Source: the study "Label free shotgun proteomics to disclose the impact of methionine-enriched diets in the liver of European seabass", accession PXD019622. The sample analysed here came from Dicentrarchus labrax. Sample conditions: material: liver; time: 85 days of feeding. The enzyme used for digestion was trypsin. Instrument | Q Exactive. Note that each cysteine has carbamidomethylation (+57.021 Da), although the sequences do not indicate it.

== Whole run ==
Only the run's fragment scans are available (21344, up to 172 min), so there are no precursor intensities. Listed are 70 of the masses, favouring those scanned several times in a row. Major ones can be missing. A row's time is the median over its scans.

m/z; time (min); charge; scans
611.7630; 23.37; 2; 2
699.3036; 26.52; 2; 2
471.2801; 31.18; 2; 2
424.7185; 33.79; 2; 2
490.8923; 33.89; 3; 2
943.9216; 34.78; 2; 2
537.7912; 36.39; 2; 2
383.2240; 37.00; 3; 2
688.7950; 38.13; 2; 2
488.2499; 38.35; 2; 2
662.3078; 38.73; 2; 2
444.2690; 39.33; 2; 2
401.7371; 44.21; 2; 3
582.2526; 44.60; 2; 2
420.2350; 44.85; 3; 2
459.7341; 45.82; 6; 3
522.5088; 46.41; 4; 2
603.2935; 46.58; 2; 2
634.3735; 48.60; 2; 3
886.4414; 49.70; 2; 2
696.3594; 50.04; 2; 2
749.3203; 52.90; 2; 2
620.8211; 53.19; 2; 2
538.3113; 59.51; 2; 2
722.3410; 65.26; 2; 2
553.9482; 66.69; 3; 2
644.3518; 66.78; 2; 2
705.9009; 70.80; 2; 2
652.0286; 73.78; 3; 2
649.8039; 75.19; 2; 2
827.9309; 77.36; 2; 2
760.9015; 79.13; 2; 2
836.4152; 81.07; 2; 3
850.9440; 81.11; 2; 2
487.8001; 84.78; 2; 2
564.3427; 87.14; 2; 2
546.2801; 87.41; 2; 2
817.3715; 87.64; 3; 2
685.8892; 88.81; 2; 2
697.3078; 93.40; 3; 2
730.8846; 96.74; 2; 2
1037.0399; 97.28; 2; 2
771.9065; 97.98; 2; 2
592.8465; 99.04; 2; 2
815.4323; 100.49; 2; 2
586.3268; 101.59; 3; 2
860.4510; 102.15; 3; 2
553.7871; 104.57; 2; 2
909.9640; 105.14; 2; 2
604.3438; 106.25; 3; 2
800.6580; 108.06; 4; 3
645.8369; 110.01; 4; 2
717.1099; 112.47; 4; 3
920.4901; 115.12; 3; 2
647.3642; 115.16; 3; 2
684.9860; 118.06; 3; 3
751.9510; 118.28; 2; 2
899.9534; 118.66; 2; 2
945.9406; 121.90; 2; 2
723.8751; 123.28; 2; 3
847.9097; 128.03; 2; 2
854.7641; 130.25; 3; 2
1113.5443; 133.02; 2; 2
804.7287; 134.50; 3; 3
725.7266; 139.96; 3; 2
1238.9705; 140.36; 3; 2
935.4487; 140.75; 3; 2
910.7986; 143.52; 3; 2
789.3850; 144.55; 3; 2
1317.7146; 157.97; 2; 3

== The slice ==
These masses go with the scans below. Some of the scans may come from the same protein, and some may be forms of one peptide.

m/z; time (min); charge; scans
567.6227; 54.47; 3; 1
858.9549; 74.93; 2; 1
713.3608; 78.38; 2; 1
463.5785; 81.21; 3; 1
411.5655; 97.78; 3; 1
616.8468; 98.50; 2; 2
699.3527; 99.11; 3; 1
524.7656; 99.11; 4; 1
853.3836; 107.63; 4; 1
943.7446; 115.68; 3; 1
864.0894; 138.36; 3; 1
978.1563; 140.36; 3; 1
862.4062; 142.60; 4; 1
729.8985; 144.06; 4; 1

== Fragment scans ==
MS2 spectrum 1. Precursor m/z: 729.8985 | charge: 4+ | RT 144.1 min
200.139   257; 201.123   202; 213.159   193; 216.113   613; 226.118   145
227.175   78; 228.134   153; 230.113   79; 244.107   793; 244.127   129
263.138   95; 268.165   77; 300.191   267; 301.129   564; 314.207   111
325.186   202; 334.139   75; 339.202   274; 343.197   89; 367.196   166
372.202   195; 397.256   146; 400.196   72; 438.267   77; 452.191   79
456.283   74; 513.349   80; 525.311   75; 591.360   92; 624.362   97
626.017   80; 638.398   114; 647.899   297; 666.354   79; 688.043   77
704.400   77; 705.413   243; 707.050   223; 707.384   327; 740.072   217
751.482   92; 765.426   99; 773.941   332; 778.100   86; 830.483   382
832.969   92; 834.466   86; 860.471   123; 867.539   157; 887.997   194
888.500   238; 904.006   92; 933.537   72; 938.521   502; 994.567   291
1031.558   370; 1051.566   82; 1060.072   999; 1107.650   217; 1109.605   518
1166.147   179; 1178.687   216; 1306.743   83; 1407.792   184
Peaks accounted for:
y8 867.539
y11 2+ 591.360
y12 2+ 647.899
y13 2+ 705.413
y14 2+ 773.941
y15 2+ 830.483
y16 2+ 887.997
y17 2+ 938.521
y17 3+ 626.017
y18 2+ 1031.558
y18 3+ 688.043
y19 2+ 1060.072
y19 3+ 707.050
y20 2+ 1109.605
y20 3+ 740.072
y21 2+ 1166.147
b2 244.107
b3 301.129
b4 400.196
y14-NH3 2+ 765.426
y19-NH3 2+ 1051.566
a2 216.113
a4 372.202
internal-IS 201.123
internal-VI 213.159
internal-GVS-H2O 226.118
internal-LI 227.175
internal-GVS 244.127
internal-SVI 300.191
internal-PLQ 339.202
internal-GVSV 343.197
y19 3+ M+1 707.384
y16 2+ M+1 888.500
Putative IDs: {"GWGVSVIVGWTDLHDISARPLQLIAGR": 0.99}
From: Enoyl reductase (ER) domain-containing protein (A0A8P4G658)

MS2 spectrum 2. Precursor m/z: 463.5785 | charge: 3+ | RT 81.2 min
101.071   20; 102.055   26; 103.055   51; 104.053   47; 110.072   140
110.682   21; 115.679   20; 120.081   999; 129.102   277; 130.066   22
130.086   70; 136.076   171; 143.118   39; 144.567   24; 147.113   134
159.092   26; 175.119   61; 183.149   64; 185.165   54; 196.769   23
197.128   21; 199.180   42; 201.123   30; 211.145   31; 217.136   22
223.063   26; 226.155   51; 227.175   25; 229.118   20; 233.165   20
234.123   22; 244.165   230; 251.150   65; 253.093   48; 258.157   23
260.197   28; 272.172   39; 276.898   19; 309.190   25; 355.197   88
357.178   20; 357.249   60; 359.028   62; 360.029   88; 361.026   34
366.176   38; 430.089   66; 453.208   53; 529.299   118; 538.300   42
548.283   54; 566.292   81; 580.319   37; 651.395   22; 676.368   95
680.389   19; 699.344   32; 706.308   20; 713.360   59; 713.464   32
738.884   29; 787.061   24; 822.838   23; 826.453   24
Peaks accounted for:
y1 147.113
y2 244.165
y5 529.299
y6 676.368
b2 251.150
b3 366.176
b4 453.208
b5 566.292
b6 713.360
y1-H2O 129.102
y1-NH3 130.086
y2-H2O 226.155
y3-H2O 355.197
b5-H2O 548.283
a5 538.300
internal-SL 201.123
internal-VE 229.118
internal-HD 253.093
immonium E 102.055
immonium H 110.072
immonium F 120.081
Putative IDs: {"LHDSLFFGVEPK": 0.99}
From: Oncoprotein induced transcript 3 (oit3, A0A8C4E2V6)

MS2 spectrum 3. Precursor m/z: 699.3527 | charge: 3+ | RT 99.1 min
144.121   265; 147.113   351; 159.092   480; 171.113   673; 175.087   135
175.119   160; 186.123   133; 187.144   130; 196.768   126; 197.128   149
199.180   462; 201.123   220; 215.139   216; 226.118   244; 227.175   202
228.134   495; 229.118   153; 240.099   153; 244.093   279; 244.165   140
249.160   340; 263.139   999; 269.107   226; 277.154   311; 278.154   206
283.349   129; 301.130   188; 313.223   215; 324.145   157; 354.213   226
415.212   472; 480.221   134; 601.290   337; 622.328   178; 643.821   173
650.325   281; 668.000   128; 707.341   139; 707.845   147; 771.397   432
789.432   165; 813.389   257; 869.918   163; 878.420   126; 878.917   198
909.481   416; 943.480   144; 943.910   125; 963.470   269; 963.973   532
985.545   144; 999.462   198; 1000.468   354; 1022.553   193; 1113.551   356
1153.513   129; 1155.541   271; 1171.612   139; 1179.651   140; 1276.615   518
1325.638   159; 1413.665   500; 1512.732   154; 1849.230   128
Peaks accounted for:
y1 147.113
y2 278.154
y3 415.212
y4 601.290
y6 771.397
y8 1000.468
y9 1113.551
y10 1276.615
y11 1413.665
y11 2+ 707.341
y12 1512.732
y14 2+ 878.420
y16 2+ 963.470
b2 171.113
b3 228.134
b12 1325.638
internal-ENVH 480.221
immonium W 159.092
y11 2+ M+1 707.845
y14 2+ M+1 878.917
y16 2+ M+1 963.973
Putative IDs: {"GIGIENVHYLNDGLWHMK": 0.99}
From: Malignant T-cell-amplified sequence (mcts1, A0A8P4GFI6)

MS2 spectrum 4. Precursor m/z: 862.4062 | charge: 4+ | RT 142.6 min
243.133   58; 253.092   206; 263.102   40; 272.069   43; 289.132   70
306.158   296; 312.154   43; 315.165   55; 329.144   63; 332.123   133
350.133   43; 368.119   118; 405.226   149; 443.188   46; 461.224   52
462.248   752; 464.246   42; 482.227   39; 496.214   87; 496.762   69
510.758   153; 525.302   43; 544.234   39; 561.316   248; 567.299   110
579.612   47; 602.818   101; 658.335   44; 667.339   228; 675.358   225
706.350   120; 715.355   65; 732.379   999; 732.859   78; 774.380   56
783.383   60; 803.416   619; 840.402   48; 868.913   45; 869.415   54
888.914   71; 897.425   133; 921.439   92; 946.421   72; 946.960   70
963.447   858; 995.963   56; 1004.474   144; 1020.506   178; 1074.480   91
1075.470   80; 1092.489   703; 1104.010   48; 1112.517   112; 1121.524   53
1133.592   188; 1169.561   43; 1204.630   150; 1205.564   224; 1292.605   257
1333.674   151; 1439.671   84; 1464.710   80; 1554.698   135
Peaks accounted for:
y2 306.158
y3 405.226
y4 462.248
y5 561.316
y6 675.358
y7 732.379
y8 803.416
y9 963.447
y9 2+ 482.227
y10 1092.489
y11 1205.564
y12 1292.605
y13 1439.671
y14 1554.698
b2 253.092
b3 368.119
b4 496.214
b6 706.350
b8 921.439
b8 2+ 461.224
b9 1020.506
b9 2+ 510.758
b10 1133.592
b10 2+ 567.299
b11 1204.630
b11 2+ 602.818
b12 1333.674
b12 2+ 667.339
b13 1464.710
b13 2+ 732.859
b14 2+ 783.383
b15 2+ 840.402
b16 2+ 868.913
b16 3+ 579.612
b17 2+ 897.425
b18 2+ 946.960
b19 2+ 1004.474
b21 2+ 1121.524
y2-NH3 289.132
y6-NH3 658.335
y7-NH3 715.355
y9-NH3 946.421
y10-H2O 1074.480
y10-NH3 1075.470
b14-H2O 2+ 774.380
b17-NH3 2+ 888.914
b19-NH3 2+ 995.963
b21-H2O 2+ 1112.517
b22-NH3 2+ 1169.561
internal-LE 243.133
internal-DF 263.102
internal-SQV 315.165
internal-GGVD 329.144
internal-DFS-H2O 332.123
internal-DFS 350.133
internal-PISQV 525.302
b16 2+ M+1 869.415
Putative IDs: {"DHDKPISQVLAEMTNGGVDFSLECAGNVGVMR": 0.99}
From: Enoyl reductase (ER) domain-containing protein (A0A8P4G658)

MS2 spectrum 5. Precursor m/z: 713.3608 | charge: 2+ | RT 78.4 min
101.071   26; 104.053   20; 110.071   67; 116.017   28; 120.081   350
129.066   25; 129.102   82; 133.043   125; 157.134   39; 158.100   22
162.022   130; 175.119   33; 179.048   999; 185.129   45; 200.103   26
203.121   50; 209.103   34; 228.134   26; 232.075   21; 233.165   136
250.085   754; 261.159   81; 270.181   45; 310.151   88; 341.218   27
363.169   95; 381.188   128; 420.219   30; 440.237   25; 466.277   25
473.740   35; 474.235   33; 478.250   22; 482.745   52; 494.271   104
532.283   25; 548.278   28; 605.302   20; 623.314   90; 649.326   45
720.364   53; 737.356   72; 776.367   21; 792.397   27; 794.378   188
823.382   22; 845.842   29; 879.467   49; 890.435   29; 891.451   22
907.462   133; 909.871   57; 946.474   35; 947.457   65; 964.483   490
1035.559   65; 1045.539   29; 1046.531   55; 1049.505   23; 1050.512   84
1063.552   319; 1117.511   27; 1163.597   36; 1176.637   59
Peaks accounted for: none made
Putative IDs: unknown

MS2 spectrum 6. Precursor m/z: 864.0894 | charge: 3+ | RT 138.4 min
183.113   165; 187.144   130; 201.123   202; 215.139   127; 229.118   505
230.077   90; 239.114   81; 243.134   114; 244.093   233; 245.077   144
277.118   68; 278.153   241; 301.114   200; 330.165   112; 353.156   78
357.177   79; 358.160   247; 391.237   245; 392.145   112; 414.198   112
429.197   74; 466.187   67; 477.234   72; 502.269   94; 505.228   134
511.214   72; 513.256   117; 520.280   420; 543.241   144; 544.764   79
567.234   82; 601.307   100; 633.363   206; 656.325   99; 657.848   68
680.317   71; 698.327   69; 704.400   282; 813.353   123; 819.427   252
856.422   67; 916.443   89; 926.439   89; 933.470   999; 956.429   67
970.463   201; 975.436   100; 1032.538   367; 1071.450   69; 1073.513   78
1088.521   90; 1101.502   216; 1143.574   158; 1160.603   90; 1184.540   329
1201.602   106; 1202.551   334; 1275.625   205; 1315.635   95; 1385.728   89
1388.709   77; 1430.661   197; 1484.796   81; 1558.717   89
Peaks accounted for:
y2 278.153
y3 391.237
y4 520.280
y5 633.363
y6 704.400
y7 819.427
y8 933.470
y9 1032.538
y10 1160.603
y11 1275.625
y12 1388.709
b2 229.118
b3 358.160
b4 505.228
b7 856.422
b8 970.463
b9 1101.502
b10 1202.551
b11 1315.635
b12 1430.661
b13 1558.717
y4-H2O 502.269
y8-NH3 916.443
y10-NH3 1143.574
b10-H2O 1184.540
a2 201.123
a3 330.165
a4 477.234
a9 1073.513
internal-IT-CO 187.144
internal-IT 215.139
internal-ND 230.077
internal-TH 239.114
internal-IE 243.134
internal-DQ 244.093
internal-DE 245.077
internal-EF 277.118
internal-NDA 301.114
internal-THN 353.156
internal-LDQ 357.177
internal-DEF 392.145
internal-NDAI 414.198
internal-DAIE 429.197
Putative IDs: {"LDEFITHNMTLDQVNDAIELMK": 0.99}
From: Enoyl reductase (ER) domain-containing protein (A0A8P4G658)

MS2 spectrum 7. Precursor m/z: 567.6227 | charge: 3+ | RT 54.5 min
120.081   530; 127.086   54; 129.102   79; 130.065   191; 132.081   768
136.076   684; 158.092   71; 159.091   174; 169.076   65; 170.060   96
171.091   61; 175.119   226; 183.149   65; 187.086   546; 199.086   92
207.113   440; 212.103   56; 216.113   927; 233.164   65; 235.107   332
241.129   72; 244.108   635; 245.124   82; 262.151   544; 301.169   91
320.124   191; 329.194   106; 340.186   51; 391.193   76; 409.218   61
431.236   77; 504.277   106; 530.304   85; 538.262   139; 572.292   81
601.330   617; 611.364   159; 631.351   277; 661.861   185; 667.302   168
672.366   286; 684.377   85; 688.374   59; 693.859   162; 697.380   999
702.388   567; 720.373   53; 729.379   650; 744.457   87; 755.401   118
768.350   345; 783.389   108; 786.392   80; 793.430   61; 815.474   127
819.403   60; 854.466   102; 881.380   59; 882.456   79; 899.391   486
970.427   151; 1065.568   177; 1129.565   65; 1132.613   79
Peaks accounted for:
y1 175.119
y2 262.151
y3 391.193
y4 504.277
y5 601.330
y5 2+ 301.169
y6 672.366
y7 819.403
y10 1129.565
y12 2+ 693.859
y13 2+ 729.379
b2 244.108
b5 572.292
b7 783.389
b8 882.456
y1-NH3 158.092
y2-NH3 245.124
y7-CH4SO 755.401
y10-CH4SO 1065.568
y12-CH4SO 2+ 661.861
y13-CH4SO 2+ 697.380
y13-H2O 2+ 720.373
a2 216.113
a8 854.466
internal-ATR 329.194
internal-PLE 340.186
immonium W 159.091
Putative IDs: {"GWATRPNVM(ox)APLESR": 0.99}
From: Enoyl reductase (ER) domain-containing protein (A0A8P4G658)
Looks chimeric with: GDFIATVQQR, 2+, precursor 567.80. Ions: b3 320.124, y3 431.236, y4 530.304, y5 631.351, y6 702.388, y7 815.474

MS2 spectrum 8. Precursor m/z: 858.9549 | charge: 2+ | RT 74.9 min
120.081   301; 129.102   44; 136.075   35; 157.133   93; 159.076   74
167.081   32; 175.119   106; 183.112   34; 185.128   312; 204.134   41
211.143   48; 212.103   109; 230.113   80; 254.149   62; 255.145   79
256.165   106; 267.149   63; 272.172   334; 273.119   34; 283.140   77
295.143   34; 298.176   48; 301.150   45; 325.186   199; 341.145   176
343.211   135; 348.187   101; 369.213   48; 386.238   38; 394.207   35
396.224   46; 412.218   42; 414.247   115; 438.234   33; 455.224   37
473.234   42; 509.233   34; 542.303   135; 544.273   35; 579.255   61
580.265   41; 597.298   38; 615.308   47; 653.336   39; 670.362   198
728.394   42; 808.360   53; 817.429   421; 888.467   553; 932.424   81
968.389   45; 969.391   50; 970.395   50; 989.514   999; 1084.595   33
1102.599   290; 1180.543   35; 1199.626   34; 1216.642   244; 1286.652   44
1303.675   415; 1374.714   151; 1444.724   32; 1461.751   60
Peaks accounted for:
y1 175.119
y2 272.172
y3 343.211
y4 414.247
y5 542.303
y6 670.362
y7 817.429
y8 888.467
y9 989.514
y10 1102.599
y11 1216.642
y14 1461.751
b2 185.128
b3 256.165
b7 615.308
b8 728.394
y2-NH3 255.145
y6-NH3 653.336
y10-H2O 1084.595
y11-NH3 1199.626
y14-NH3 1444.724
b4-H2O 325.186
b5-H2O 396.224
b7-H2O 597.298
a2 157.133
internal-AS 159.076
internal-AAS-H2O 212.103
internal-AAS 230.113
internal-ASN 273.119
internal-AASA 301.150
immonium F 120.081
Putative IDs: {"LAASASNLTAFQQAAPR": 0.99}
From: Aspartyl aminopeptidase (dnpep, A0A8C4I9X2)

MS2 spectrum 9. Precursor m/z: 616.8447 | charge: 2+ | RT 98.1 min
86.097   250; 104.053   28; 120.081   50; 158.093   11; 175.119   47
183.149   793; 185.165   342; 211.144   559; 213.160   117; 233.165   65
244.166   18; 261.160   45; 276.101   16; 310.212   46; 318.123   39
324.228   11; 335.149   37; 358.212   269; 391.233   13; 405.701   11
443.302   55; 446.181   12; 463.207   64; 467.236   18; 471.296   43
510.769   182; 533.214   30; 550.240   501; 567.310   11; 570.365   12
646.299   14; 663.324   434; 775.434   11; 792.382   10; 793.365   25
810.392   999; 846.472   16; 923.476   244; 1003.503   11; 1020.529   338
Peaks accounted for:
y1 175.119
y2 335.149
y3 463.207
y4 550.240
y5 663.324
y6 810.392
y6 2+ 405.701
y7 923.476
y8 1020.529
y8 2+ 510.769
y9 2+ 567.310
b2 213.160
b3 310.212
b5 570.365
y1-NH3 158.093
y2-NH3 318.123
y3-NH3 446.181
y4-NH3 533.214
y5-NH3 646.299
y6-H2O 792.382
y6-NH3 793.365
y8-NH3 1003.503
a2 185.165
internal-LP-CO 183.149
internal-LP 211.144
internal-LF-CO 233.165
internal-LF 261.160
internal-LPL 324.228
internal-PLF 358.212
internal-LPLF 471.296
immonium L/I 86.097
immonium F 120.081
Putative IDs: {"VLPLFISQCR": 0.99}
From: Enoyl reductase (ER) domain-containing protein (A0A8P4G658)

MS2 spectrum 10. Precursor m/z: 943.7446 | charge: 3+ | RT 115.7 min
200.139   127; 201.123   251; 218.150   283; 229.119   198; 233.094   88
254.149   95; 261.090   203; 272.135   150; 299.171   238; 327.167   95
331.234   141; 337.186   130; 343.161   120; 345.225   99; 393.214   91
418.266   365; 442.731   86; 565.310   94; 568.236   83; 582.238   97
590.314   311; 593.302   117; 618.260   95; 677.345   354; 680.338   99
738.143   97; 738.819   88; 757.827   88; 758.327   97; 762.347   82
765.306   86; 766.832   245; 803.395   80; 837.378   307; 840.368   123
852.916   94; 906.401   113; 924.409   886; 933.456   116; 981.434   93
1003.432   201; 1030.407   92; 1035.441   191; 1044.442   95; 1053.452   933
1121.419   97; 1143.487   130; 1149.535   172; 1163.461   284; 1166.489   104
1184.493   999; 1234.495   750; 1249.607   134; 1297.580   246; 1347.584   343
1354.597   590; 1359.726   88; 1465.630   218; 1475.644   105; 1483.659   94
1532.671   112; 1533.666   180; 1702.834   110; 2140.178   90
Peaks accounted for:
y2 218.150
y3 331.234
y4 418.266
y6 590.314
y7 677.345
y8 837.378
y9 924.409
y10 1053.452
y11 1184.493
y12 1297.580
y13 1354.597
b2 229.119
b3 343.161
b5 593.302
b6 680.338
b7 840.368
b8 1003.432
b9 1163.461
b9 2+ 582.238
b10 1234.495
b11 1347.584
b12 1475.644
b13 1532.671
b13 2+ 766.832
y2-H2O 200.139
y9-H2O 906.401
y10-H2O 1035.441
y11-H2O 1166.489
y14-NH3 1465.630
b13-H2O 2+ 757.827
b13-NH3 2+ 758.327
a2 201.123
a5 565.310
internal-ME-CO 233.094
internal-ME 261.090
internal-LQG 299.171
b13 M+1 1533.666
Putative IDs: {"LDNLHSCYCALQGLMESCSGDSLAK": 0.99}
From: Aspartyl aminopeptidase (dnpep, A0A8C4I9X2)

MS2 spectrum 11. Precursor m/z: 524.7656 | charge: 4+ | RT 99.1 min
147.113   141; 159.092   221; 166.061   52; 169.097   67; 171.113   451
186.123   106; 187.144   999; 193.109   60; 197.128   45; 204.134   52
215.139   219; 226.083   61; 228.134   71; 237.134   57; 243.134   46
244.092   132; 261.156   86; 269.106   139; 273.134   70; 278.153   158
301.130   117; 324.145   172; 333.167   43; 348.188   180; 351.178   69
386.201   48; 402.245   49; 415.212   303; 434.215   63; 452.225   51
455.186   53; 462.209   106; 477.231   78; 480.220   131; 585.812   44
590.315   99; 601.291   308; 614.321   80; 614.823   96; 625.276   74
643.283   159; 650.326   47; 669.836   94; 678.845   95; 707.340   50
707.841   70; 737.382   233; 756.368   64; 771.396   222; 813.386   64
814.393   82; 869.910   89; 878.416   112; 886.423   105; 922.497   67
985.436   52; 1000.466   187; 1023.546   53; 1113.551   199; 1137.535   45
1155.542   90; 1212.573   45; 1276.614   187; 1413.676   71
The same neutral mass as scan 3, at another charge and at about the same time. Shared peaks include that scan's y4, y6, y8, y9, y10, y11, y11 2+ and y14 2+.
Peaks accounted for:
y1 147.113
y2 278.153
y3 415.212
y4 601.291
y6 771.396
y6 2+ 386.201
y7 886.423
y8 1000.466
y9 1113.551
y10 1276.614
y11 1413.676
y11 2+ 707.340
y14 2+ 878.416
b2 171.113
b3 228.134
y14-NH3 2+ 869.910
internal-NVH 351.178
internal-WHM 455.186
internal-ENVH 480.220
immonium W 159.092
y11 2+ M+1 707.841
Putative IDs: {"GIGIENVHYLNDGLWHMK": 0.99}
From: Malignant T-cell-amplified sequence (mcts1, A0A8P4GFI6)

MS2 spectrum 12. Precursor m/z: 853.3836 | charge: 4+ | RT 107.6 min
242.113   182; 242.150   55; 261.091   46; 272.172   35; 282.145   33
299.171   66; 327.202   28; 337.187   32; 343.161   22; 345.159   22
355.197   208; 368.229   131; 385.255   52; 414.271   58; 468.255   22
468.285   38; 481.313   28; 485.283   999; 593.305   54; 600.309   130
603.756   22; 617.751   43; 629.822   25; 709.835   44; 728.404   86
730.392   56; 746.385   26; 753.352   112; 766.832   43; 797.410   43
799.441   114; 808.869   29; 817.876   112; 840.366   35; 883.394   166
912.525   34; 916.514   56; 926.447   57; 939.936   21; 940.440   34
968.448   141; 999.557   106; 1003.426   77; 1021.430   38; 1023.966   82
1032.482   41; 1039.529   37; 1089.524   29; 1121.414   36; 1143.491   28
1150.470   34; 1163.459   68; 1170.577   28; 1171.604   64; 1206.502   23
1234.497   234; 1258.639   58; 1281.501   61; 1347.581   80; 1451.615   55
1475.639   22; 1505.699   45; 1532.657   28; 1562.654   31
Relative to scan 10, this peptide measures about 581.29 Da heavier. Shared peaks include that scan's b7, b8, b9, b10, b11, b12, b13 and b13 2+. Shifted by that mass: scan 10's y2 to 799.441 (y7 here), y3 to 912.525 (y8 here), y4 to 999.557 (y9 here), y6 to 1171.604 (y11 here), y7 to 1258.639 (y12 here).
Peaks accounted for:
y4 485.283
y5 600.309
y6 728.404
y7 799.441
y8 912.525
y9 999.557
y11 1171.604
y12 1258.639
y12 2+ 629.822
y13 2+ 709.835
y14 1505.699
y14 2+ 753.352
y15 2+ 817.876
y16 2+ 883.394
y17 2+ 939.936
y18 2+ 968.448
y19 2+ 1032.482
b3 343.161
b5 593.305
b7 840.366
b8 1003.426
b9 1163.459
b10 1234.497
b10 2+ 617.751
b11 1347.581
b12 1475.639
b13 1532.657
b13 2+ 766.832
y4-NH3 468.255
y15-H2O 2+ 808.869
y19-NH3 2+ 1023.966
a10 1206.502
internal-LQ 242.150
internal-ME 261.091
internal-LQG 299.171
internal-CAL 345.159
y17 2+ M+1 940.440
Putative IDs: {"LDNLHSCYCALQGLMESCSGDSLAKDPNVR": 0.99}
From: Aspartyl aminopeptidase (dnpep, A0A8C4I9X2)

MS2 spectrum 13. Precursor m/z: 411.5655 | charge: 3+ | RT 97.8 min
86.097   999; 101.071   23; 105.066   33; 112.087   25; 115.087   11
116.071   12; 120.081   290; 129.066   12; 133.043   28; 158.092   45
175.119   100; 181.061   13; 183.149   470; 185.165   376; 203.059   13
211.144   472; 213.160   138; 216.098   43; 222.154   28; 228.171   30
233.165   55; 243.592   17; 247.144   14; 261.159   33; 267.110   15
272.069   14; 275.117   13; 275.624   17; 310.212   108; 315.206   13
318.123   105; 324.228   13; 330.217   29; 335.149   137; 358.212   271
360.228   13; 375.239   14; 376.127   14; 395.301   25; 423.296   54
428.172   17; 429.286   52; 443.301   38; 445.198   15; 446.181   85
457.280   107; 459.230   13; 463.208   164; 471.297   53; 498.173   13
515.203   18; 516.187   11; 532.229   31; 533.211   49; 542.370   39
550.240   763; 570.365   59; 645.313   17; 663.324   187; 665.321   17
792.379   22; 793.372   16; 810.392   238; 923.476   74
The same neutral mass as scan 9, at another charge and at about the same time. Recurring here: that scan's b5, y1, y2, y3, y4, y5, y6 and y7.
Peaks accounted for:
y1 175.119
y2 335.149
y3 463.208
y4 550.240
y4 2+ 275.624
y5 663.324
y6 810.392
y7 923.476
b2 213.160
b3 310.212
b4 423.296
b5 570.365
y1-NH3 158.092
y2-NH3 318.123
y3-H2O 445.198
y3-NH3 446.181
y4-H2O 532.229
y4-NH3 533.211
y4-NH3 2+ 267.110
y5-H2O 645.313
y6-H2O 792.379
y6-NH3 793.372
a2 185.165
a4 395.301
a5 542.370
internal-LP-CO 183.149
internal-LP 211.144
internal-SQ 216.098
internal-LF-CO 233.165
internal-LF 261.159
internal-LPL 324.228
internal-PLF 358.212
internal-SQC 376.127
internal-LPLF 471.297
immonium L/I 86.097
immonium Q 101.071
immonium R-NH3 112.087
immonium F 120.081
immonium C(cam) 133.043
Putative IDs: {"VLPLFISQCR": 0.99}
From: Enoyl reductase (ER) domain-containing protein (A0A8P4G658)

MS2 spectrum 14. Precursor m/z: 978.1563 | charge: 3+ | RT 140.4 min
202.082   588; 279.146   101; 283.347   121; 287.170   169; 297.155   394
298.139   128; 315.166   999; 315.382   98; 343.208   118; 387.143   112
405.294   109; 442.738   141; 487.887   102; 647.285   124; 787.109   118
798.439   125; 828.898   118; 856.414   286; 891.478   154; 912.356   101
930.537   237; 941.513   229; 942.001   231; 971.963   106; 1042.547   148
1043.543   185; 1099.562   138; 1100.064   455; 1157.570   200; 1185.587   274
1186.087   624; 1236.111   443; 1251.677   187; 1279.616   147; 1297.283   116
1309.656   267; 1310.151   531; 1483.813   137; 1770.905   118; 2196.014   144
Peaks accounted for:
y5 2+ 287.170
y8 930.537
y13 2+ 798.439
y16 2+ 941.513
y18 2+ 1042.547
y19 2+ 1099.562
y21 2+ 1185.587
y22 2+ 1236.111
y23 2+ 1309.656
b2 202.082
b3 315.166
b3-H2O 297.155
b3-NH3 298.139
b20-NH3 2196.014
y21 2+ M+1 1186.087
y23 2+ M+1 1310.151
Putative IDs: {"NSLFTGDNMATGQFSFQRPLFVLADR": 0.90}
From: Sec1 family domain-containing protein 1 (A0A8P4KNM0)

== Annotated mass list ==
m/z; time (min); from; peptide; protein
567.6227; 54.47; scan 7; GWATRPNVM(ox)APLESR; Enoyl reductase (ER) domain-containing protein (A0A8P4G658)
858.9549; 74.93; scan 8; LAASASNLTAFQQAAPR; dnpep
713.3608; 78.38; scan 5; unknown; -
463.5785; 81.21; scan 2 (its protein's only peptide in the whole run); LHDSLFFGVEPK; oit3 (rests on one peptide)
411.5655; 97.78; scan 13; VLPLFISQCR; Enoyl reductase (ER) domain-containing protein (A0A8P4G658)
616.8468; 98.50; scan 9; VLPLFISQCR; Enoyl reductase (ER) domain-containing protein (A0A8P4G658)
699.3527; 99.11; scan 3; GIGIENVHYLNDGLWHMK; mcts1
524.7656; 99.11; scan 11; GIGIENVHYLNDGLWHMK; mcts1
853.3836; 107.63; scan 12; LDNLHSCYCALQGLMESCSGDSLAKDPNVR; dnpep
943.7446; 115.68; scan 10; LDNLHSCYCALQGLMESCSGDSLAK; dnpep
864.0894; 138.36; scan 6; LDEFITHNMTLDQVNDAIELMK; Enoyl reductase (ER) domain-containing protein (A0A8P4G658)
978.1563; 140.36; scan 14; NSLFTGDNMATGQFSFQRPLFVLADR; Sec1 family domain-containing protein 1 (A0A8P4KNM0)
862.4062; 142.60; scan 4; DHDKPISQVLAEMTNGGVDFSLECAGNVGVMR; Enoyl reductase (ER) domain-containing protein (A0A8P4G658)
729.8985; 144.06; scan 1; GWGVSVIVGWTDLHDISARPLQLIAGR; Enoyl reductase (ER) domain-containing protein (A0A8P4G658)

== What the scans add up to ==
- Scans 1, 4, 6, 7, 9 and 13: 5 peptides of Enoyl reductase (ER) domain-containing protein (A0A8P4G658). These scans cover residues 124-133, 149-163, 279-310, 319-345 and 375-396 of its 410 residues.
- Scans 8, 10 and 12: 3 peptides of Aspartyl aminopeptidase (dnpep, A0A8C4I9X2). These scans cover residues 294-323 and 353-369 of its 505 residues.